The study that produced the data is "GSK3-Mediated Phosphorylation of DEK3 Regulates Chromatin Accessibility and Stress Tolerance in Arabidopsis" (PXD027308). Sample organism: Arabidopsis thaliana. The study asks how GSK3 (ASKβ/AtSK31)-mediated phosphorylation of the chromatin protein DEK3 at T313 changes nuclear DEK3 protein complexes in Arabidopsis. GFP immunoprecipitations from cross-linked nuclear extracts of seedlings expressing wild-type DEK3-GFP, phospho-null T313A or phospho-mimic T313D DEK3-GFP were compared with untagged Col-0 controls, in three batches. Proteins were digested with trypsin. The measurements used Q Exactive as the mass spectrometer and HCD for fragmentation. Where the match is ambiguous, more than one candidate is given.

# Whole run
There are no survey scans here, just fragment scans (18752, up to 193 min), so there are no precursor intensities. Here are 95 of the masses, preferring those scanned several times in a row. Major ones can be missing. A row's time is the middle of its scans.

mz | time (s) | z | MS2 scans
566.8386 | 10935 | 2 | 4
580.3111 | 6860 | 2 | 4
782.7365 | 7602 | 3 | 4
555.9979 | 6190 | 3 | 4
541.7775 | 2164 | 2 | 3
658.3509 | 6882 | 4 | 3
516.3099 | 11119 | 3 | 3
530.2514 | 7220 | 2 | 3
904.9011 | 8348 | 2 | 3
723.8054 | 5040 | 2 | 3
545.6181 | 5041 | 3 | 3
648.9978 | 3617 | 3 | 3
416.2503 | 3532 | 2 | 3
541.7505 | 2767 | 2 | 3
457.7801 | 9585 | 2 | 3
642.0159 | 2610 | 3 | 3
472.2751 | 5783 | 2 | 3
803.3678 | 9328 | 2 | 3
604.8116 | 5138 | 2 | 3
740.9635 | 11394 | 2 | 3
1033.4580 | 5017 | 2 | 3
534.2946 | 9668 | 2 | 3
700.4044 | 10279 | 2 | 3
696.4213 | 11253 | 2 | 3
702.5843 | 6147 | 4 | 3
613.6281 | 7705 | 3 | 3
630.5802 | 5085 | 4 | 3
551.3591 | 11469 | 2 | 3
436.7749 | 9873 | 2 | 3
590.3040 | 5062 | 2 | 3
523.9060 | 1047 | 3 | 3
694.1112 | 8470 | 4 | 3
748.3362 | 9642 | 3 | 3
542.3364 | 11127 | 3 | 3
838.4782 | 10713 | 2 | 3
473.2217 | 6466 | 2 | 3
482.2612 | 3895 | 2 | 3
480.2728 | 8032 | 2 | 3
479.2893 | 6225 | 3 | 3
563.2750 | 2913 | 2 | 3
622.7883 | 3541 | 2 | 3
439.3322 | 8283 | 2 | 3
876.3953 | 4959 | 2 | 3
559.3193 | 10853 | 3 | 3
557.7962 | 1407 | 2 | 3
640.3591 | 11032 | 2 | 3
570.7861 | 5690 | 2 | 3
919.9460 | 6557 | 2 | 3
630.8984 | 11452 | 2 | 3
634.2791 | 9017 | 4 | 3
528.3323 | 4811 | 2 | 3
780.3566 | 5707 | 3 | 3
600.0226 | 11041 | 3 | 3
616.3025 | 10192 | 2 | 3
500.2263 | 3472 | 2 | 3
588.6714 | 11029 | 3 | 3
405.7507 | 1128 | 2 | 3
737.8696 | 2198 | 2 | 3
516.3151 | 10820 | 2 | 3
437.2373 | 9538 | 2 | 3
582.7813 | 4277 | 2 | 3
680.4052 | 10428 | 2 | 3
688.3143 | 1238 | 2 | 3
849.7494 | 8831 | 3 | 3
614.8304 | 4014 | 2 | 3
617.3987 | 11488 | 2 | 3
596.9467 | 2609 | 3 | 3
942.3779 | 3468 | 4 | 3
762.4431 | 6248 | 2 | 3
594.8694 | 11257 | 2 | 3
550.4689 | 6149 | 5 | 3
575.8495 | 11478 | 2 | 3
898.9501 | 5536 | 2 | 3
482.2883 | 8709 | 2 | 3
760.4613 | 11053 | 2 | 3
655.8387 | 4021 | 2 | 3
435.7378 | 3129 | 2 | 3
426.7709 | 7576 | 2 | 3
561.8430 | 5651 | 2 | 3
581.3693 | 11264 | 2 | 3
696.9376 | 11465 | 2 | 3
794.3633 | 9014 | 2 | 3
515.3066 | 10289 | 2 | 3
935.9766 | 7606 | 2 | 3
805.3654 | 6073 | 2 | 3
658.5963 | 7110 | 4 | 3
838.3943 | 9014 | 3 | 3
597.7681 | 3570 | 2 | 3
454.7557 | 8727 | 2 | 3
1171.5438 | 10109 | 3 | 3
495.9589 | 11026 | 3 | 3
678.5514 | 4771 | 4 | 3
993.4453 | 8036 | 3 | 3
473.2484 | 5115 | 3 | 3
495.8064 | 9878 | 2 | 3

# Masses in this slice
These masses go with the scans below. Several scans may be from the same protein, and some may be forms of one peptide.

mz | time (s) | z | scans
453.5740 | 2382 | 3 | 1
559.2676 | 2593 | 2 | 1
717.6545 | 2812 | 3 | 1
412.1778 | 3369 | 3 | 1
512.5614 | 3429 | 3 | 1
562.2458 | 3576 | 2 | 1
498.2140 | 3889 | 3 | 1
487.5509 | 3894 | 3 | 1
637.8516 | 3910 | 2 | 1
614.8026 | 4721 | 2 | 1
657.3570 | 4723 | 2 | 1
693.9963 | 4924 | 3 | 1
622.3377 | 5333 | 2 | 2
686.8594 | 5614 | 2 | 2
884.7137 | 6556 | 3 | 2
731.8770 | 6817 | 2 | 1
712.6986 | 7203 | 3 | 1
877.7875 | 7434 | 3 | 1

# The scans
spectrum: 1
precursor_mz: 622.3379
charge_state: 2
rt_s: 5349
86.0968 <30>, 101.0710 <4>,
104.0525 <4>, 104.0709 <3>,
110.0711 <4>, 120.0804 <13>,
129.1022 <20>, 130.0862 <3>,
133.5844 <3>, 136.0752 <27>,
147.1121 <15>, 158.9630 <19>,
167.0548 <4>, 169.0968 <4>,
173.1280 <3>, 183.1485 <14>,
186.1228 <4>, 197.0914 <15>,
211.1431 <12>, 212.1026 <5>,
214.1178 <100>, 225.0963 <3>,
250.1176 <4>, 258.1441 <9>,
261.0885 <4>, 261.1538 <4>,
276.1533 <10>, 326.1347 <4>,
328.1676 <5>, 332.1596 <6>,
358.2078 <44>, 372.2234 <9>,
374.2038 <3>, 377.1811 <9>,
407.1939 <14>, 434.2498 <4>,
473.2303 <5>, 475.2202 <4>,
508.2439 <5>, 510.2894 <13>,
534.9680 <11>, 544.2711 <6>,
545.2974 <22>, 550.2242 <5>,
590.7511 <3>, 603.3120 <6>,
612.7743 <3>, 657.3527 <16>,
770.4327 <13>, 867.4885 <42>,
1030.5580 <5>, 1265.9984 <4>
Match: VNYPIIADPNK
Certainty: 0.99
Peaks accounted for:
86.0968 → immonium L/I
129.1022 → y1-H2O
130.0862 → y1-NH3
136.0752 → immonium Y
147.1121 → y1
183.1485 → internal PI-CO
186.1228 → a2
197.0914 → b2-NH3
211.1431 → internal PI
212.1026 → internal PN
214.1178 → b2
261.1538 → y2
358.2078 → y3
374.2038 → internal YPI
377.1811 → b3
434.2498 → y8^2
473.2303 → y4
510.2894 → internal PIIAD
544.2711 → y5
657.3527 → y6
770.4327 → y7
867.4885 → y8
1030.5580 → y9

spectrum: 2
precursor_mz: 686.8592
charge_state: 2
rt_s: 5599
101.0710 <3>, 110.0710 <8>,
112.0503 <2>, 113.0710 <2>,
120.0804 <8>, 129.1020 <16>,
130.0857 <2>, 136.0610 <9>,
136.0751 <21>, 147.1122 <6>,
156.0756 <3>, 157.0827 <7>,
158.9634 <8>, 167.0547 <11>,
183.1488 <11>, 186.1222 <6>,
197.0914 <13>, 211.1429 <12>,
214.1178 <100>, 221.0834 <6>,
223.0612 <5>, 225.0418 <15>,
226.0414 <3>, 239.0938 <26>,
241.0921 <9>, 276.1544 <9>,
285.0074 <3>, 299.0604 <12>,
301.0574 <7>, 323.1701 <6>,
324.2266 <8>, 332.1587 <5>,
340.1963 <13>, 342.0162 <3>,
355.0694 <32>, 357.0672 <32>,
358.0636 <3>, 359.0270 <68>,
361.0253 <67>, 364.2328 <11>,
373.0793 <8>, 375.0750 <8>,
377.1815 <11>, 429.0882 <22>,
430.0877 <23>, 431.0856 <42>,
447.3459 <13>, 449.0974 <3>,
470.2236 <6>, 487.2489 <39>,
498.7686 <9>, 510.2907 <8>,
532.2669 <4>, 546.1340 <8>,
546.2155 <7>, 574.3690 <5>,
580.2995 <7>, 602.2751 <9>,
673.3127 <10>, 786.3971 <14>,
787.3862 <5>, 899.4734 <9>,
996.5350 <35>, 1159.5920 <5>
Compared with scan 1, the neutral mass is about 129.04 Da heavier. Recurring here: that scan's b2 and b3. Shifted by that mass: that scan's y1 to 276.1544 (y2 here), y3 to 487.2489 (y4 here), y4 to 602.2751 (y5 here), y5 to 673.3127 (y6 here), y6 to 786.3971 (y7 here).
Match: VNYPIIADPNKE
Certainty: 0.99
Peaks accounted for:
136.0751 → immonium Y
186.1222 → a2
197.0914 → b2-NH3
214.1178 → b2
276.1544 → y2
324.2266 → internal PII
340.1963 → internal PNK
377.1815 → b3
470.2236 → y4-NH3
487.2489 → y4
498.7686 → y9^2
510.2907 → internal PIIAD
580.2995 → y10^2
602.2751 → y5
673.3127 → y6
786.3971 → y7
899.4734 → y8
996.5350 → y9
1159.5920 → y10

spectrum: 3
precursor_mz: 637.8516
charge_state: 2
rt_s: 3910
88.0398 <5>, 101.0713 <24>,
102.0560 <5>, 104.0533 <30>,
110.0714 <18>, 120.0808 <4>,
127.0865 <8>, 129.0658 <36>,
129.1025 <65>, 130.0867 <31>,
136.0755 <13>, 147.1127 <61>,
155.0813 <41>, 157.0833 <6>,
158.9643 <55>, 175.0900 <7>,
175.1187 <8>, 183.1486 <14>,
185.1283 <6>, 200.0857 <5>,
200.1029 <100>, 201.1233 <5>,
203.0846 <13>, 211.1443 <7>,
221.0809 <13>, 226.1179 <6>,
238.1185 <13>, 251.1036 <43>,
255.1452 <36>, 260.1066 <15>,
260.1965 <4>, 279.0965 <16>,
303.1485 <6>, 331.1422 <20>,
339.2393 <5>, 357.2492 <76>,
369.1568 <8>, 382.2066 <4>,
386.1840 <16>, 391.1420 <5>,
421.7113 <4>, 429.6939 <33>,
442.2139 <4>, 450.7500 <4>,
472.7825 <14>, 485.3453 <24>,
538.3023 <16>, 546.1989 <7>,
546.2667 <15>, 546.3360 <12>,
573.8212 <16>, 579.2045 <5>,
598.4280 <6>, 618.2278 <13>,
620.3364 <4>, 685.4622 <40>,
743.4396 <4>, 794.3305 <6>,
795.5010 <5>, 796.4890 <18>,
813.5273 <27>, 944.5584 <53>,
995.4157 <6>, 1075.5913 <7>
Match: GAAMMQSLKPIK
Certainty: 0.99
Peaks accounted for:
101.0713 → a2
104.0533 → immonium M
129.0658 → b2
129.1025 → y1-H2O
130.0867 → y1-NH3
147.1127 → y1
175.0900 → internal AM-CO
183.1486 → internal PI-CO
200.1029 → b3
201.1233 → internal SL
203.0846 → internal AM
211.1443 → internal PI
260.1066 → internal MQ
260.1965 → y2
303.1485 → a4
331.1422 → b4
339.2393 → y3-H2O
357.2492 → y3
472.7825 → y8^2
485.3453 → y4
538.3023 → y9^2
573.8212 → y10^2
598.4280 → y5
685.4622 → y6
795.5010 → y7-H2O
796.4890 → y7-NH3
944.5584 → y8
1075.5913 → y9

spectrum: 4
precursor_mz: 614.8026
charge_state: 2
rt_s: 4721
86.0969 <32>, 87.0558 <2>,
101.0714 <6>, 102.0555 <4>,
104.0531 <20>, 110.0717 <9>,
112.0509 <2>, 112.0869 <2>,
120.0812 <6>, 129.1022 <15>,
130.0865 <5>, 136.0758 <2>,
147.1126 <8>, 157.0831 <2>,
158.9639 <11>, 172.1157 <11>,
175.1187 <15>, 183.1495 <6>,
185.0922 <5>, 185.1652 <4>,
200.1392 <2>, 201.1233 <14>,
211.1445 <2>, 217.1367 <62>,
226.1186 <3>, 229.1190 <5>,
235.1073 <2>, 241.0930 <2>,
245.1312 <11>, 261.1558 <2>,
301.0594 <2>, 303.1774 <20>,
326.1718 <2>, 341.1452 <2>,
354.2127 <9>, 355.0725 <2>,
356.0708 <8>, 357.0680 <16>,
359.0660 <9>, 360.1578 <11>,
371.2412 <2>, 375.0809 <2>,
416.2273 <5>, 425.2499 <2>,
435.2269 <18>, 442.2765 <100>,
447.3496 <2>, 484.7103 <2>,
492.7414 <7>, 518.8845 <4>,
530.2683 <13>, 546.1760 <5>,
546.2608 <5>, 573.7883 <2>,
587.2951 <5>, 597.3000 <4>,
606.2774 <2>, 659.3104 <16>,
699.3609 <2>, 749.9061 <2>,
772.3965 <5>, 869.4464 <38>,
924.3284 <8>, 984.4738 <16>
Match: MIDPIENGPSR
Certainty: 0.99
Peaks accounted for:
86.0969 → immonium L/I
87.0558 → immonium N
102.0555 → immonium E
104.0531 → immonium M
112.0869 → immonium R-NH3
175.1187 → y1
183.1495 → internal PI-CO
185.0922 → internal PS
201.1233 → internal ID-CO
211.1445 → internal PI
217.1367 → a2
229.1190 → internal ID
245.1312 → b2
326.1718 → internal IDP
360.1578 → b3
416.2273 → y4
435.2269 → y8^2
492.7414 → y9^2
530.2683 → y5
659.3104 → y6
772.3965 → y7
869.4464 → y8
984.4738 → y9

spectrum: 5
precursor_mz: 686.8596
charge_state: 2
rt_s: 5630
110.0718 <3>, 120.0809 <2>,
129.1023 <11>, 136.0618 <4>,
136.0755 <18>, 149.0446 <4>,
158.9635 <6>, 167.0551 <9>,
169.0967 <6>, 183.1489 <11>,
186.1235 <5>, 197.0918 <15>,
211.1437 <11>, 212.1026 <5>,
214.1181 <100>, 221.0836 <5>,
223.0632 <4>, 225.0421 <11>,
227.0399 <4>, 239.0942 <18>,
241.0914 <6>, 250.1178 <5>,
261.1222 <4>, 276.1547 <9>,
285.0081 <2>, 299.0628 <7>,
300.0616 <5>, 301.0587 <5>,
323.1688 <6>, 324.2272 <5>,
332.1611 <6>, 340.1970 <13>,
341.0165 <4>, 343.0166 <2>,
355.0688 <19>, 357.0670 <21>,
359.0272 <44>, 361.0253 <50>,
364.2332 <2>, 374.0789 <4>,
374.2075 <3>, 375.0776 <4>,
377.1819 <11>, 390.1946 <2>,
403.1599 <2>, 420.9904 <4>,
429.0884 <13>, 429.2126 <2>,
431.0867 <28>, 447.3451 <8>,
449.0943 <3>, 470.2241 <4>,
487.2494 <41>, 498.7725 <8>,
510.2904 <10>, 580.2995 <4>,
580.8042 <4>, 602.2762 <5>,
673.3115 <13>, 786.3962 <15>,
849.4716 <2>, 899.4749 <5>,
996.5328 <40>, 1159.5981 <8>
Same precursor as scan 2. Recurring here: scan 2's y5, y6, y7, y8, y9, y9^2, y10 and y10^2.
Match: VNYPIIADPNKE
Certainty: 0.99
Peaks accounted for:
136.0755 → immonium Y
183.1489 → internal PI-CO
186.1235 → a2
197.0918 → b2-NH3
211.1437 → internal PI
212.1026 → internal PN
214.1181 → b2
261.1222 → internal YP
276.1547 → y2
324.2272 → internal PII
340.1970 → internal PNK
374.2075 → internal YPI
377.1819 → b3
390.1946 → y3
470.2241 → y4-NH3
487.2494 → y4
498.7725 → y9^2
510.2904 → internal PIIAD
580.2995 → y10^2
580.8042 → y10^2+i
602.2762 → y5
673.3115 → y6
786.3962 → y7
899.4749 → y8
996.5328 → y9
1159.5981 → y10

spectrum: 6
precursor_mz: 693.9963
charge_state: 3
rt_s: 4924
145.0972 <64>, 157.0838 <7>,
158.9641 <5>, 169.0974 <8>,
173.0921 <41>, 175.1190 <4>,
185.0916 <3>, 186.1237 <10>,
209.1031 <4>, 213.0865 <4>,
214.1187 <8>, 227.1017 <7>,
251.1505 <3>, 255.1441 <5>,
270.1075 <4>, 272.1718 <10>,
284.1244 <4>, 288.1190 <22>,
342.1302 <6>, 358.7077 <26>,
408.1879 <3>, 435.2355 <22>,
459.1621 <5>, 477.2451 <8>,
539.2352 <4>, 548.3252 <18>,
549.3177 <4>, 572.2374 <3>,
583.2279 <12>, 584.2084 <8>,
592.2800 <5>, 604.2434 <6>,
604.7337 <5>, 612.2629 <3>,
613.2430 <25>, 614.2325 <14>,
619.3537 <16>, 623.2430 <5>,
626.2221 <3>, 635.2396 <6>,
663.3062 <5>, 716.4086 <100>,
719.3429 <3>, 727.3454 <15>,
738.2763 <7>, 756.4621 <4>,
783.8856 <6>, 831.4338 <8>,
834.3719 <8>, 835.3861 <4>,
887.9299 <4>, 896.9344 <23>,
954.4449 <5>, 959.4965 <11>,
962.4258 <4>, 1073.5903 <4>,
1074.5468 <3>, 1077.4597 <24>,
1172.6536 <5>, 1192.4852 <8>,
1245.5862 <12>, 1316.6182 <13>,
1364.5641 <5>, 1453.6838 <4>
Match: TADPEIHAGNDGADPAIYPR
Certainty: 0.99
Peaks accounted for:
145.0972 → a2
169.0974 → internal PA
173.0921 → b2
175.1190 → y1
185.0916 → internal DP-CO
209.1031 → internal HA
213.0865 → internal DP
227.1017 → internal PE
251.1505 → internal IH
255.1441 → y2-NH3
270.1075 → b3-H2O
272.1718 → y2
284.1244 → internal ADP
288.1190 → b3
342.1302 → internal DPE
358.7077 → y6^2
435.2355 → y3
477.2451 → internal PEIH
619.3537 → y5
716.4086 → y6
727.3454 → y14^2
783.8856 → y15^2
831.4338 → y7
887.9299 → y17-H2O^2
896.9344 → y17^2
954.4449 → y18^2
959.4965 → y9
1245.5862 → y12
1316.6182 → y13
1364.5641 → b14
1453.6838 → y14

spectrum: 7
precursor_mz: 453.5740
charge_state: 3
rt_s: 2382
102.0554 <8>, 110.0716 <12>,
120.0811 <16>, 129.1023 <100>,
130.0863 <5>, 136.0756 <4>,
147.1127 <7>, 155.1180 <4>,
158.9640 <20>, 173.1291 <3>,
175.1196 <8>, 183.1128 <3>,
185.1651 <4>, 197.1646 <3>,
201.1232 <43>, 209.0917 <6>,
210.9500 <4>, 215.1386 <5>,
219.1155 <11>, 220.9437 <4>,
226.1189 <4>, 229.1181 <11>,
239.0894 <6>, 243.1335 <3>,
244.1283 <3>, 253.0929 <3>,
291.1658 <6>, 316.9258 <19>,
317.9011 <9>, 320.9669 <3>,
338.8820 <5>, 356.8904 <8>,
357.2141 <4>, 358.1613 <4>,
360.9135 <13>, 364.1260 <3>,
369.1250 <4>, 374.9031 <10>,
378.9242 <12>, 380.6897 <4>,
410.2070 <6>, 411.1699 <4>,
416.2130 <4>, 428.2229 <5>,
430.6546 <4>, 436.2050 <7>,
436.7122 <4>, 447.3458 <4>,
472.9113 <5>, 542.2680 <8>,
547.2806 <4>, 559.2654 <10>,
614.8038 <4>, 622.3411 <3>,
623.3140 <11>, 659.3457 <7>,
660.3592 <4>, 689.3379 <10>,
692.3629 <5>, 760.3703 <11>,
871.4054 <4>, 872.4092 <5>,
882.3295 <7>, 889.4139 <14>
Match: IKDIEAFNHGSK
Certainty: 0.99
Peaks accounted for:
102.0554 → immonium E
110.0716 → immonium H
120.0811 → immonium F
129.1023 → y1-H2O
130.0863 → y1-NH3
147.1127 → y1
291.1658 → y3
357.2141 → b3
358.1613 → internal DIE
380.6897 → y7^2
428.2229 → y4
436.2050 → y8-H2O^2
542.2680 → y5
559.2654 → y10^2
614.8038 → y11-NH3^2
623.3140 → y11^2
689.3379 → y6
760.3703 → y7
871.4054 → y8-H2O
889.4139 → y8

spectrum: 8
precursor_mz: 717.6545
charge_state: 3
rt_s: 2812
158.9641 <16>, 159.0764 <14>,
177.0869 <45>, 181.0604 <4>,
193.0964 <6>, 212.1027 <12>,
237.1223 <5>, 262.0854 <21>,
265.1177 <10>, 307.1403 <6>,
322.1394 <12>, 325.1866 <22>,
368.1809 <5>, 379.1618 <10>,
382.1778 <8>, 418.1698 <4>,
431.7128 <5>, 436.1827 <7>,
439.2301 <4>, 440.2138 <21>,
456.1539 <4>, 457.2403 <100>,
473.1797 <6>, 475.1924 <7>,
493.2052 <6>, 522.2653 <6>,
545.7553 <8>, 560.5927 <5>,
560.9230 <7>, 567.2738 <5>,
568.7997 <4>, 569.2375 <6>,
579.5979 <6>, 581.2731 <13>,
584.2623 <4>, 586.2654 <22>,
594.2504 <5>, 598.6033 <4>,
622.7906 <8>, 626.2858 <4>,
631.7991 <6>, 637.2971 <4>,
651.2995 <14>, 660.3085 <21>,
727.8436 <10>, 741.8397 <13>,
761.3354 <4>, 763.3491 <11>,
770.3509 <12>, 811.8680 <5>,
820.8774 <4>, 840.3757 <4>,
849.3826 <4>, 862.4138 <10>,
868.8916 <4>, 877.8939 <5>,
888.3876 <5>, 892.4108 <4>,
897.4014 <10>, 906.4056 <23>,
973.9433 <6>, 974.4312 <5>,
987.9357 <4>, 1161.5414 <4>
Match: TTAHNTHVGGGGATGYGTGGGYTG
Certainty: 0.99
Peaks accounted for:
159.0764 → y2-H2O
177.0869 → y2
237.1223 → internal YT-CO
265.1177 → internal YT
322.1394 → y3-H2O
379.1618 → y4-H2O
382.1778 → b7^2
431.7128 → b8^2
436.1827 → y5-H2O
493.2052 → y6-H2O
545.7553 → b12^2
581.2731 → b13^2
594.2504 → y7-H2O
622.7906 → b14-H2O^2
626.2858 → b6
631.7991 → b14^2
651.2995 → b15-H2O^2
660.3085 → b15^2
741.8397 → b16^2
763.3491 → b7
770.3509 → b17^2
811.8680 → b18-H2O^2
820.8774 → b18^2
840.3757 → b19-H2O^2
849.3826 → b19^2
862.4138 → b8
868.8916 → b20-H2O^2
877.8939 → b20^2
897.4014 → b21-H2O^2
906.4056 → b21^2
987.9357 → b22^2
1161.5414 → b13

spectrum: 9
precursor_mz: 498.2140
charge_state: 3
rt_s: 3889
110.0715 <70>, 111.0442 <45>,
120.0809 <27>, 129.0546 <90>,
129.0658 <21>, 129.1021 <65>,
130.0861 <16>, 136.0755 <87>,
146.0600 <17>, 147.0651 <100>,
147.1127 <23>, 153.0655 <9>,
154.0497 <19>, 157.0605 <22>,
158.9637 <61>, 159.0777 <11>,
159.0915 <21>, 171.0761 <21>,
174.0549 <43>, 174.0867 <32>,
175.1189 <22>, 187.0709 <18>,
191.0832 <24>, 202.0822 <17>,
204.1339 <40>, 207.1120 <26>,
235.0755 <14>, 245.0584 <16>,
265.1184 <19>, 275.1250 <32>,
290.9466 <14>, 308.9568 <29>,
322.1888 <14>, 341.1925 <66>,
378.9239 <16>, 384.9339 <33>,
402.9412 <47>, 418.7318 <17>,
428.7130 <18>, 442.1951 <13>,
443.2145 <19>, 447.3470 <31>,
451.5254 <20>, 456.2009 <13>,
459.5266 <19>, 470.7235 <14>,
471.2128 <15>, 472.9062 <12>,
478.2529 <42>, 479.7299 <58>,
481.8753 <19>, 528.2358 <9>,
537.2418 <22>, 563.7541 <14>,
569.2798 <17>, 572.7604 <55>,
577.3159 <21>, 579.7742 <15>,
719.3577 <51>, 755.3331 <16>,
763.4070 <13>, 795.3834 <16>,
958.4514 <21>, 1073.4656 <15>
Match: NSM(+15.99)ADYW(+31.99)VHHGK
Certainty: 0.90
Peaks accounted for:
110.0715 → immonium H
129.1021 → y1-H2O
130.0861 → y1-NH3
136.0755 → immonium Y
147.1127 → y1
159.0915 → immonium W
174.0867 → a2
202.0822 → b2
204.1339 → y2
341.1925 → y3
471.2128 → y7-NH3^2
478.2529 → y4
479.7299 → y7^2
528.2358 → y8-H2O^2
537.2418 → y8^2
563.7541 → y9-H2O^2
572.7604 → y9^2
577.3159 → y5
795.3834 → y6
958.4514 → y7

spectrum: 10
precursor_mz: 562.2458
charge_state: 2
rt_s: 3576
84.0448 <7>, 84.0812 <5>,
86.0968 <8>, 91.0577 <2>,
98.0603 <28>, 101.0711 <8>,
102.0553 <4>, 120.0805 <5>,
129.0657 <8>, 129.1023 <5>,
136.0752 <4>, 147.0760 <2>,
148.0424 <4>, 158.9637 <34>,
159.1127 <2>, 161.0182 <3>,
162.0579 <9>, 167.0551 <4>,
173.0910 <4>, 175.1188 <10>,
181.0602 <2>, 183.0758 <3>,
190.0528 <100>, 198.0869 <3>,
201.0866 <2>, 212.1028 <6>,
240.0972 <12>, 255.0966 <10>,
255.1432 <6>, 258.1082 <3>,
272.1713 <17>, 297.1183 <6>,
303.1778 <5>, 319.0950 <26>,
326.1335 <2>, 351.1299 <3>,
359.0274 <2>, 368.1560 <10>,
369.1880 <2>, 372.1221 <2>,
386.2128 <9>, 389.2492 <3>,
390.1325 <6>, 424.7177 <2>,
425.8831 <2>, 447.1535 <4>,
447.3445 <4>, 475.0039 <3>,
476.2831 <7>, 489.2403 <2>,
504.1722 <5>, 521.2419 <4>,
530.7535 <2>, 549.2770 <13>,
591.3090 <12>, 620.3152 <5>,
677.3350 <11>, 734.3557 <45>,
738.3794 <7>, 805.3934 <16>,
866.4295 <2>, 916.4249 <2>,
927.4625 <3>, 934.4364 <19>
Match: (+42.01)-M(+15.99)EAGGAYNPR
Certainty: 0.99
Peaks accounted for:
84.0448 → immonium E-H2O
101.0711 → internal AG-CO
102.0553 → immonium E
129.0657 → internal AG
136.0752 → immonium Y
162.0579 → a1
173.0910 → internal EA-CO
175.1188 → y1
183.0758 → internal EA-H2O
190.0528 → b1
201.0866 → internal EA
212.1028 → internal NP
240.0972 → internal EAG-H2O
255.0966 → b2-CH4SO
255.1432 → y2-NH3
258.1082 → internal EAG
272.1713 → y2
319.0950 → b2
326.1335 → b3-CH4SO
369.1880 → y3-NH3
372.1221 → b3-H2O
386.2128 → y3
390.1325 → b3
447.1535 → b4
504.1722 → b5
549.2770 → y4
620.3152 → y5
677.3350 → y6
734.3557 → y7
805.3934 → y8
916.4249 → y9-H2O
934.4364 → y9

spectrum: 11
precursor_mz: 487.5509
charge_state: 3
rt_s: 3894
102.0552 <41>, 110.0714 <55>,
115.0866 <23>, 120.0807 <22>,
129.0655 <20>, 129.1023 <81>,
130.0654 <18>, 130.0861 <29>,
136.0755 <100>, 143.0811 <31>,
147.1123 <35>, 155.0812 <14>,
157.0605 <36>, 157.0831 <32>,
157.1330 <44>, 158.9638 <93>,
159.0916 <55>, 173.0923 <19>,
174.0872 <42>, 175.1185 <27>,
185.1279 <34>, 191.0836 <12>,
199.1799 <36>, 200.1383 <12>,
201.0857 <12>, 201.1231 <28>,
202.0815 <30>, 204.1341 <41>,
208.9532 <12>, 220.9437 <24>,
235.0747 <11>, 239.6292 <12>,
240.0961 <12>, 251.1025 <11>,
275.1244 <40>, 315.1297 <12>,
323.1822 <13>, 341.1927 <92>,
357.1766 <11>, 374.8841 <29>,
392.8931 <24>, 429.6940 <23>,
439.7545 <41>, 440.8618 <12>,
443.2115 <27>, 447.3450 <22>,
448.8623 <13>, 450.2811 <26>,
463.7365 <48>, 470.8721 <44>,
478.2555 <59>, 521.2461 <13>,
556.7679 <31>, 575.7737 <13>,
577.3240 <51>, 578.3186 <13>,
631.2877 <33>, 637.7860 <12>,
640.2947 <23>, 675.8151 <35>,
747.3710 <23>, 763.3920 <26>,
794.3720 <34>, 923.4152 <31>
Against scan 9, this peptide measures about 31.99 Da lighter. The peaks in common include scan 9's b2, y1, y2, y3, y4 and y5. Shifted by that mass, divided by the ion's charge: scan 9's y6 to 763.3920, y7^2 to 463.7365, y8^2 to 521.2461, y9^2 to 556.7679.
Match: NSM(+15.99)ADYWVHHGK
Certainty: 0.99
Peaks accounted for:
110.0714 → immonium H
129.1023 → y1-H2O
130.0861 → y1-NH3
136.0755 → immonium Y
147.1123 → y1
159.0916 → immonium W
174.0872 → a2
202.0815 → b2
204.1341 → y2
239.6292 → y4^2
323.1822 → y3-H2O
341.1927 → y3
463.7365 → y7^2
478.2555 → y4
521.2461 → y8^2
556.7679 → y9^2
577.3240 → y5
763.3920 → y6

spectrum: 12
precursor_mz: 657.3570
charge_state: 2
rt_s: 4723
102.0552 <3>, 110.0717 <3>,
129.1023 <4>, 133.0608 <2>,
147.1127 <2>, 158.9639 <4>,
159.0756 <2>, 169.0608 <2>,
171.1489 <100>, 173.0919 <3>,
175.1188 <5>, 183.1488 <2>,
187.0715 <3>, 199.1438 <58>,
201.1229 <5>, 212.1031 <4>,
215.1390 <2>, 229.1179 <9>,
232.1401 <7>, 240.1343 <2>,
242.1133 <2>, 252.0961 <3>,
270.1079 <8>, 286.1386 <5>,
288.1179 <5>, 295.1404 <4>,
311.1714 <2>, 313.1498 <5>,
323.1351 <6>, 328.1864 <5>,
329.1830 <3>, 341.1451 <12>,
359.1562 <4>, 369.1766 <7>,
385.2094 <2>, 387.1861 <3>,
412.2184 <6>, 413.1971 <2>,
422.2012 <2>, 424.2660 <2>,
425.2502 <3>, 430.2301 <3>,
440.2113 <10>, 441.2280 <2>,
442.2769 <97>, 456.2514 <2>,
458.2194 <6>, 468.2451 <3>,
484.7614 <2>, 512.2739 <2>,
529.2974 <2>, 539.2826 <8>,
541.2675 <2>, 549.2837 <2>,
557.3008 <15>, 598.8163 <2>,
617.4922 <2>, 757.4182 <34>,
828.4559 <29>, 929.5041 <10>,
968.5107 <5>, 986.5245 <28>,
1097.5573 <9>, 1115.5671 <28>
Match: VVEGTAVTDPIGR
Certainty: 0.99
Peaks accounted for:
102.0552 → immonium E
159.0756 → internal GT
169.0608 → internal EG-H2O
171.1489 → a2
173.0919 → internal TA
175.1188 → y1
187.0715 → internal EG
199.1438 → b2
201.1229 → internal VT
229.1179 → internal VE
232.1401 → y2
270.1079 → internal EGT-H2O
286.1386 → internal VEG
288.1179 → internal EGT
328.1864 → b3
329.1830 → internal GTAV
359.1562 → internal EGTA
385.2094 → b4
387.1861 → internal VEGT
424.2660 → y4-H2O
425.2502 → y4-NH3
442.2769 → y4
456.2514 → y9-H2O^2
468.2451 → b5-H2O
484.7614 → y10-H2O^2
539.2826 → b6-H2O
549.2837 → y11-H2O^2
598.8163 → y12-H2O^2
828.4559 → y8
929.5041 → y9
968.5107 → y10-H2O
986.5245 → y10
1097.5573 → y11-H2O
1115.5671 → y11

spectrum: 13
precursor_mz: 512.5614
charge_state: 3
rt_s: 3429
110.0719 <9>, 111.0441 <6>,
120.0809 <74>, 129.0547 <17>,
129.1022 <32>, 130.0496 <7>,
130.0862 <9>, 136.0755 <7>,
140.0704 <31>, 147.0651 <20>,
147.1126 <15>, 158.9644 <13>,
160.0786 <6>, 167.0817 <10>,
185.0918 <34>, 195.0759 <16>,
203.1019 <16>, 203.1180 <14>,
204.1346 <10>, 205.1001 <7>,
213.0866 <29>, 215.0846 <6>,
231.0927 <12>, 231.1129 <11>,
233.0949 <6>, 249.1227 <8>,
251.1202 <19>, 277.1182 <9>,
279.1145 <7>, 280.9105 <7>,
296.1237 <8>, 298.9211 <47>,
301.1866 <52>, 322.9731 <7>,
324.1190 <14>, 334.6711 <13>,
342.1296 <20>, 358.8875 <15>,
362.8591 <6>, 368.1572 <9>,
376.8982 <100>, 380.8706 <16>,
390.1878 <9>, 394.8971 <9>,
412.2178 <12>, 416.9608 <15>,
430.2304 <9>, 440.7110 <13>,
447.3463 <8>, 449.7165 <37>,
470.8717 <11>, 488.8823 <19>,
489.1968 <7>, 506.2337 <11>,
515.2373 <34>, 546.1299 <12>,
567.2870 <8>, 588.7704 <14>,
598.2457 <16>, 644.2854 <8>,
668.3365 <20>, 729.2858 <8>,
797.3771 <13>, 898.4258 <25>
Match: ETEFMTETHEPGK
Certainty: 0.99
Peaks accounted for:
110.0719 → immonium H
120.0809 → immonium F
129.1022 → y1-H2O
130.0862 → y1-NH3
147.1126 → y1
203.1019 → a2
204.1346 → y2
205.1001 → internal MT-CO
213.0866 → b2-H2O
215.0846 → internal MT-H2O
233.0949 → internal MT
249.1227 → internal EF-CO
251.1202 → internal FM-CO
277.1182 → internal EF
279.1145 → internal FM
301.1866 → y3
334.6711 → y6^2
342.1296 → b3-H2O
368.1572 → internal ETH
390.1878 → y7-H2O^2
412.2178 → y4-H2O
430.2304 → y4
440.7110 → y8-H2O^2
449.7165 → y8^2
489.1968 → b4-H2O
506.2337 → y9-H2O^2
515.2373 → y9^2
567.2870 → y5
588.7704 → y10^2
644.2854 → y11-H2O^2
668.3365 → y6
797.3771 → y7
898.4258 → y8

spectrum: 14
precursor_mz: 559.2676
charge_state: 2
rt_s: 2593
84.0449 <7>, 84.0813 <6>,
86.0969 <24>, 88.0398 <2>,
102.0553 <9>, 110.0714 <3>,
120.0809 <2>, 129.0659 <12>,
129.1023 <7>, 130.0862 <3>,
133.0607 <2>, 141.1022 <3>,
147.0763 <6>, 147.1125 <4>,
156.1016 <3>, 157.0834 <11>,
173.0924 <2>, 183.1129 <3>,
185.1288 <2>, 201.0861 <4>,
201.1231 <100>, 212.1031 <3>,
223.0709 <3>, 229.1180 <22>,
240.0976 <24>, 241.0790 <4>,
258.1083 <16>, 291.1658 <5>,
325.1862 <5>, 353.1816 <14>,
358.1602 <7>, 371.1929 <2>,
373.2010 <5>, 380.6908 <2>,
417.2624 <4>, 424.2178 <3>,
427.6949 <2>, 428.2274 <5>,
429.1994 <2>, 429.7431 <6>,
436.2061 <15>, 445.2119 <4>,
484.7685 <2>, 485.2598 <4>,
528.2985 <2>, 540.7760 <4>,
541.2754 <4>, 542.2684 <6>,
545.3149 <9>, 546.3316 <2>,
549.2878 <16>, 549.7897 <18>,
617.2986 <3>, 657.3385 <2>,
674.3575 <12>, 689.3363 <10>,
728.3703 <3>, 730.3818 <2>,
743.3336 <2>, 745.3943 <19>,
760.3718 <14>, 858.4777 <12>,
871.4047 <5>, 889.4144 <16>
Relative to scan 7, the neutral mass is about 241.18 Da lighter. Shared peaks include scan 7's y1, y3, y4, y5, y6, y7, y7^2 and y8.
Match: DIEAFNHGSK
Certainty: 0.99
Peaks accounted for:
84.0449 → immonium E-H2O
84.0813 → immonium K-NH3
86.0969 → immonium L/I
88.0398 → a1
102.0553 → immonium E
110.0714 → immonium H
120.0809 → immonium F
129.1023 → y1-H2O
130.0862 → y1-NH3
147.1125 → y1
173.0924 → internal EA-CO
201.0861 → internal EA
201.1231 → a2
229.1180 → b2
291.1658 → y3
358.1602 → b3
380.6908 → y7^2
428.2274 → y4
429.1994 → b4
436.2061 → y8-H2O^2
445.2119 → y8^2
542.2684 → y5
689.3363 → y6
760.3718 → y7
871.4047 → y8-H2O
889.4144 → y8

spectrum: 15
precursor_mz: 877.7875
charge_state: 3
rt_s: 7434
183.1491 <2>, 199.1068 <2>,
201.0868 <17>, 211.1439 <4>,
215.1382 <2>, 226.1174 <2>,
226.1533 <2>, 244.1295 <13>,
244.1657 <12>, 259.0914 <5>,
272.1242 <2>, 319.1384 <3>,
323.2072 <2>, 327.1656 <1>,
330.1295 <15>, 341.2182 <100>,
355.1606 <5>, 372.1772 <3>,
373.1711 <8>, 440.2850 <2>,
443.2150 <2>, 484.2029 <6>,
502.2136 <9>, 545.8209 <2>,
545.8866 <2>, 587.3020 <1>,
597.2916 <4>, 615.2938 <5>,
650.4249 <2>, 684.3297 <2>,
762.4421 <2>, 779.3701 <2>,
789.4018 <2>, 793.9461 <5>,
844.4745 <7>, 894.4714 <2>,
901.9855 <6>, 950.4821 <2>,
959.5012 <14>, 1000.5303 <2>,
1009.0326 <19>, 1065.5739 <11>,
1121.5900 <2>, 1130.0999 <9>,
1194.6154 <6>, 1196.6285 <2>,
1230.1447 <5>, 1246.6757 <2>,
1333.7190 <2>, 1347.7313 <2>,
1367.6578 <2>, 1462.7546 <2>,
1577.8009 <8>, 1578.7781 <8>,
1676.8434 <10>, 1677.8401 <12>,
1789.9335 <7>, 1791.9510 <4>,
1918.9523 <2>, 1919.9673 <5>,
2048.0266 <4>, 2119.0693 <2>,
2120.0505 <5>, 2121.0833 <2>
Match: TAAEEIVDDTPRPSLEEQPLVPPK
Certainty: 0.99
Peaks accounted for:
183.1491 → internal PL-CO
199.1068 → internal TP
201.0868 → internal AE
211.1439 → internal PL
226.1174 → b3-H2O
226.1533 → y2-H2O
244.1295 → b3
244.1657 → y2
259.0914 → internal EE
272.1242 → internal AAE
323.2072 → y3-H2O
330.1295 → internal AEE
341.2182 → y3
355.1606 → b4-H2O
372.1772 → internal EEI
373.1711 → b4
440.2850 → y4
443.2150 → internal AEEI
484.2029 → b5-H2O
502.2136 → b5
587.3020 → a6
597.2916 → b6-H2O
615.2938 → b6
650.4249 → y6
789.4018 → b15-H2O^2
793.9461 → y14^2
844.4745 → y15^2
901.9855 → y16^2
950.4821 → y17-H2O^2
959.5012 → y17^2
1000.5303 → y18-NH3^2
1009.0326 → y18^2
1065.5739 → y19^2
1121.5900 → y20-NH3^2
1130.0999 → y20^2
1194.6154 → b22^2
1230.1447 → y22^2
1333.7190 → y12
1577.8009 → b15-H2O
1578.7781 → b15-NH3

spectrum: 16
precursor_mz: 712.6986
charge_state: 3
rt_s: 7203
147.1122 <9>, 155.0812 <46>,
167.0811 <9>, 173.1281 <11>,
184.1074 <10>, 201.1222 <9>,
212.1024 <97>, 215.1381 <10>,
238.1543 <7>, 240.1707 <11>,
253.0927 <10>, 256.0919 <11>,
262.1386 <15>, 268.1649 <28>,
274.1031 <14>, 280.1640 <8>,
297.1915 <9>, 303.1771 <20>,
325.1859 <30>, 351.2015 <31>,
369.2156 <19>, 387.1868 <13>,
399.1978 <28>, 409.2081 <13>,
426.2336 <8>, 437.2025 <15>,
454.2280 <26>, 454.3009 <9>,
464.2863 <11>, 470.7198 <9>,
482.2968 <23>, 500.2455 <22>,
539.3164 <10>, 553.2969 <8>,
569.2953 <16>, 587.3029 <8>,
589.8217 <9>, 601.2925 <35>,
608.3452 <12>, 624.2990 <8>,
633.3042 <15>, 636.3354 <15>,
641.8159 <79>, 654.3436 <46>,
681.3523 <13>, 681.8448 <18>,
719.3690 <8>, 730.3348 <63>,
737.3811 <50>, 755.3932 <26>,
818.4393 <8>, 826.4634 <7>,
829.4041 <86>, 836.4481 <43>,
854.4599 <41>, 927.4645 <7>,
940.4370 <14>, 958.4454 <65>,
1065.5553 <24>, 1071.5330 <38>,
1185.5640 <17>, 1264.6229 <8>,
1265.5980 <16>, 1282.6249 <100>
Match: PGITLGDTVPNLEVETTHDK
Certainty: 0.99
Peaks accounted for:
147.1122 → y1
155.0812 → b2
173.1281 → internal TV-CO
184.1074 → internal PN-CO
201.1222 → internal TV
212.1024 → internal PN
215.1381 → internal IT
240.1707 → a3
253.0927 → internal HD
256.0919 → internal GDT-H2O
262.1386 → y2
268.1649 → b3
274.1031 → internal GDT
325.1859 → internal PNL
351.2015 → b4-H2O
369.2156 → b4
387.1868 → internal TLGD
399.1978 → y3
454.2280 → internal PNLE
454.3009 → a5
464.2863 → b5-H2O
470.7198 → y8-H2O^2
482.2968 → b5
500.2455 → y4
539.3164 → b6
553.2969 → internal PNLEV
601.2925 → y5
633.3042 → y11-NH3^2
636.3354 → b7-H2O
641.8159 → y11^2
654.3436 → b7
730.3348 → y6
737.3811 → b8-H2O
755.3932 → b8
826.4634 → a9
829.4041 → y7
836.4481 → b9-H2O
854.4599 → b9
940.4370 → y8-H2O
958.4454 → y8
1065.5553 → b11
1071.5330 → y9
1185.5640 → y10
1264.6229 → y11-H2O
1265.5980 → y11-NH3
1282.6249 → y11

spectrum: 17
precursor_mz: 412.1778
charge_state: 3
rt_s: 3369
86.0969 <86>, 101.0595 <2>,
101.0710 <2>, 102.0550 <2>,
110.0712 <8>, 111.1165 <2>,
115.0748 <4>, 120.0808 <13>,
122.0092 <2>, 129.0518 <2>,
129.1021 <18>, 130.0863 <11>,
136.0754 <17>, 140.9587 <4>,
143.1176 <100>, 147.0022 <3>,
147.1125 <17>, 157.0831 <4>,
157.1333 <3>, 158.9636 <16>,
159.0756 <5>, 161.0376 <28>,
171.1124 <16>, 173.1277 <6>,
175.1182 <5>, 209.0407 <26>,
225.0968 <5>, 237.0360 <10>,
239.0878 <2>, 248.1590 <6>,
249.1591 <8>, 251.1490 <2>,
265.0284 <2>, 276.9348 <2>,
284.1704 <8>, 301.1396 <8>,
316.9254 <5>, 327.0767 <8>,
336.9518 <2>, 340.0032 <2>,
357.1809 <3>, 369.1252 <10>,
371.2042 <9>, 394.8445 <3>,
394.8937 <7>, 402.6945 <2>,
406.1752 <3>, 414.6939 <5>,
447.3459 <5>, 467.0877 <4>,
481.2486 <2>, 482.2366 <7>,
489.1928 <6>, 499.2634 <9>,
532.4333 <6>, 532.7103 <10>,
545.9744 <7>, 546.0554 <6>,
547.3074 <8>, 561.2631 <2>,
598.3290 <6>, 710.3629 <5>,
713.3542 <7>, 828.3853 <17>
Match: GLSC[+45.9877]DDVQSHK
Certainty: 0.90
Peaks accounted for:
86.0969 → immonium L/I
101.0710 → immonium Q
110.0712 → immonium H
129.1021 → y1-H2O
130.0863 → y1-NH3
143.1176 → a2
147.1125 → y1
171.1124 → b2
209.0407 → internal SC[+45.9877]-CO
225.0968 → internal SH
237.0360 → internal SC[+45.9877]
265.0284 → internal C[+45.9877]D
284.1704 → y2
357.1809 → y6^2
371.2042 → y3
406.1752 → precursor-H2O^3
414.6939 → y7^2
467.0877 → internal SC[+45.9877]DD
481.2486 → y4-H2O
482.2366 → y4-NH3
489.1928 → y8^2
499.2634 → y4
532.7103 → y9^2
598.3290 → y5
713.3542 → y6
828.3853 → y7

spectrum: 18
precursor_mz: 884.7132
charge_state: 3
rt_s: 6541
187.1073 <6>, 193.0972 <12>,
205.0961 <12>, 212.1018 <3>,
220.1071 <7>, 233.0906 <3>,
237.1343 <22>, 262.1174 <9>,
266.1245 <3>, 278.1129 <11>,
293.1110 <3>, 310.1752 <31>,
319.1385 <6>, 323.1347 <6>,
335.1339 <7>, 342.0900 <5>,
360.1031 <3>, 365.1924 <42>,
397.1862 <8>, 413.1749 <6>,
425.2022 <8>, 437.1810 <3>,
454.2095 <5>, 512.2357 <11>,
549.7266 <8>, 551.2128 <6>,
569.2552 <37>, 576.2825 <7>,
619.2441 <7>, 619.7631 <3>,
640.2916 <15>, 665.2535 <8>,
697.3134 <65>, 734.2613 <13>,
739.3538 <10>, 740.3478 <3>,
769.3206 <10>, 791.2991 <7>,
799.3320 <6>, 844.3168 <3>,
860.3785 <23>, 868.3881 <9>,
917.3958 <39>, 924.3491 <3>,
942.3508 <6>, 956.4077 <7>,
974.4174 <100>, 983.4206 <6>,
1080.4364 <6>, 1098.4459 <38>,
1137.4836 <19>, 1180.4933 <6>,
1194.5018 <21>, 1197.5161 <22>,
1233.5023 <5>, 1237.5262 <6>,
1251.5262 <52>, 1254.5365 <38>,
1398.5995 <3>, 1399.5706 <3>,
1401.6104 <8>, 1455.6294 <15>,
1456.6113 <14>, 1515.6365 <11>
Match: VHQPNYEDDVGFGGYGGYGAGSDYK
Certainty: 0.99
Peaks accounted for:
205.0961 → internal GF
212.1018 → internal PN
237.1343 → b2
262.1174 → internal GFG
266.1245 → internal HQ
278.1129 → internal NY
293.1110 → internal YE
310.1752 → y2
319.1385 → internal GFGG
335.1339 → internal GGYG
342.0900 → internal EDD-H2O
360.1031 → internal EDD
365.1924 → b3
425.2022 → y3
512.2357 → y4
549.7266 → b9^2
569.2552 → y5
576.2825 → b5
640.2916 → y6
697.3134 → y7
734.2613 → internal PNYEDD
739.3538 → b6
860.3785 → y8
868.3881 → b7
917.3958 → y9
956.4077 → y10-H2O
974.4174 → y10
983.4206 → b8
1080.4364 → b9-H2O
1098.4459 → b9
1137.4836 → y11
1180.4933 → b10-NH3
1194.5018 → y12
1197.5161 → b10
1251.5262 → y13
1254.5365 → b11
1398.5995 → y14
1401.6104 → b12
1515.6365 → b14

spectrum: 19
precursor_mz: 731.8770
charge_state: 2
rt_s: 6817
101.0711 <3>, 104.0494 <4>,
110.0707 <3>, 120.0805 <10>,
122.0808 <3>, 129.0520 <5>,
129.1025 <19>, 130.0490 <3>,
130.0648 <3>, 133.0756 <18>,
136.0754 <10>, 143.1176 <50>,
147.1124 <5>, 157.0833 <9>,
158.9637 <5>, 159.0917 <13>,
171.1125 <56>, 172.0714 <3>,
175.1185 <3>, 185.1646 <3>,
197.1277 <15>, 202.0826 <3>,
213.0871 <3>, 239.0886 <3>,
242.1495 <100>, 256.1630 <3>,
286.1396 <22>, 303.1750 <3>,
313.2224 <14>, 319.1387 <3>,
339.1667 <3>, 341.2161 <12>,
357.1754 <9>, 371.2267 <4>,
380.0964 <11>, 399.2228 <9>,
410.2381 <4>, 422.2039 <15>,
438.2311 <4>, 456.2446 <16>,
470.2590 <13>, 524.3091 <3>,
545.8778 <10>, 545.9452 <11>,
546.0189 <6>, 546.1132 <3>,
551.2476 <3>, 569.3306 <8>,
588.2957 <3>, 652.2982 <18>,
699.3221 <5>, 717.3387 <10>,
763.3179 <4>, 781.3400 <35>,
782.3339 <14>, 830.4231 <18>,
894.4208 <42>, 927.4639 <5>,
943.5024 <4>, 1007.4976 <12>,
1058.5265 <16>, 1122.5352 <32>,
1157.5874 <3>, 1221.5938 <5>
Match: GLAVDIIETEM(+15.99)QK
Certainty: 0.99
Peaks accounted for:
101.0711 → immonium Q
129.1025 → y1-H2O
143.1176 → a2
147.1124 → y1
171.1125 → b2
242.1495 → b3
286.1396 → internal AVD
313.2224 → a4
341.2161 → b4
399.2228 → internal LAVD
422.2039 → y3
438.2311 → b5-H2O
456.2446 → b5
551.2476 → y4
569.3306 → b6
588.2957 → y5-CH4SO
652.2982 → y5
717.3387 → y6-CH4SO
763.3179 → y6-H2O
781.3400 → y6
830.4231 → y7-CH4SO
894.4208 → y7
943.5024 → y8-CH4SO
1007.4976 → y8
1122.5352 → y9
1221.5938 → y10

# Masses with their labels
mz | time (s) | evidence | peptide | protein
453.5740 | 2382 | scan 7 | IKDIEAFNHGSK | PER1
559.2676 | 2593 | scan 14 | DIEAFNHGSK | PER1
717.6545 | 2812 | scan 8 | TTAHNTHVGGGGATGYGTGGGYTG | LEA46
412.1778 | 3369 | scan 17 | GLSC[+45.9877]DDVQSHK | PER1
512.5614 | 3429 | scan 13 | ETEFMTETHEPGK | OL2
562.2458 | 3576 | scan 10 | (+42.01)-M(+15.99)EAGGAYNPR | AL4
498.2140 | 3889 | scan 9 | NSM(+15.99)ADYW(+31.99)VHHGK | OBAP2A
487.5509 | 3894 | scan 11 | NSM(+15.99)ADYWVHHGK | OBAP2A
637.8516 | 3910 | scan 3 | GAAMMQSLKPIK | OBAP2A
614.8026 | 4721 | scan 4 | MIDPIENGPSR | PER1
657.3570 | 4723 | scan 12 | VVEGTAVTDPIGR | LEA46
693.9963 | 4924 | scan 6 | TADPEIHAGNDGADPAIYPR | hypothetical protein (A0A654E6G1)
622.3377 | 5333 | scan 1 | VNYPIIADPNK | PER1
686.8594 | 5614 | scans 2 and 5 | VNYPIIADPNKE | PER1
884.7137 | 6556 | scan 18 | VHQPNYEDDVGFGGYGGYGAGSDYK | OL2
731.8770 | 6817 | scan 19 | GLAVDIIETEM(+15.99)QK | OBAP2A
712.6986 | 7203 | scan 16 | PGITLGDTVPNLEVETTHDK | PER1
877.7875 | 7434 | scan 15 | TAAEEIVDDTPRPSLEEQPLVPPK | hypothetical protein (A0A654E6G1)

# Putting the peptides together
- Scans 1, 2, 4, 5, 7, 14, 16 and 17: 7 peptides of 1-Cys peroxiredoxin PER1 (PER1, O04005). These scans cover residues 2-21, 69-79, 82-105 and 112-122 of its 216 residues.
- Scans 3, 9, 11 and 19: 3 peptides of Oil body-associated protein 2A (OBAP2A, Q941A4). These scans cover residues 36-47 and 218-242 of its 247 residues.
- Scans 6 and 15: 2 peptides of hypothetical protein (At1g02700, A0A654E6G1). These scans cover residues 36-55 and 68-91 of its 247 residues.
- Scans 8 and 12: 2 peptides of Late embryogenesis abundant protein 46 (LEA46, Q9FG31). These scans cover residues 116-128 and 135-158 of its 158 residues.
- Scans 13 and 18: 2 peptides of Oleosin 20.3 kDa (OL2, Q42431). These scans cover residues 19-43 and 174-186 of its 191 residues.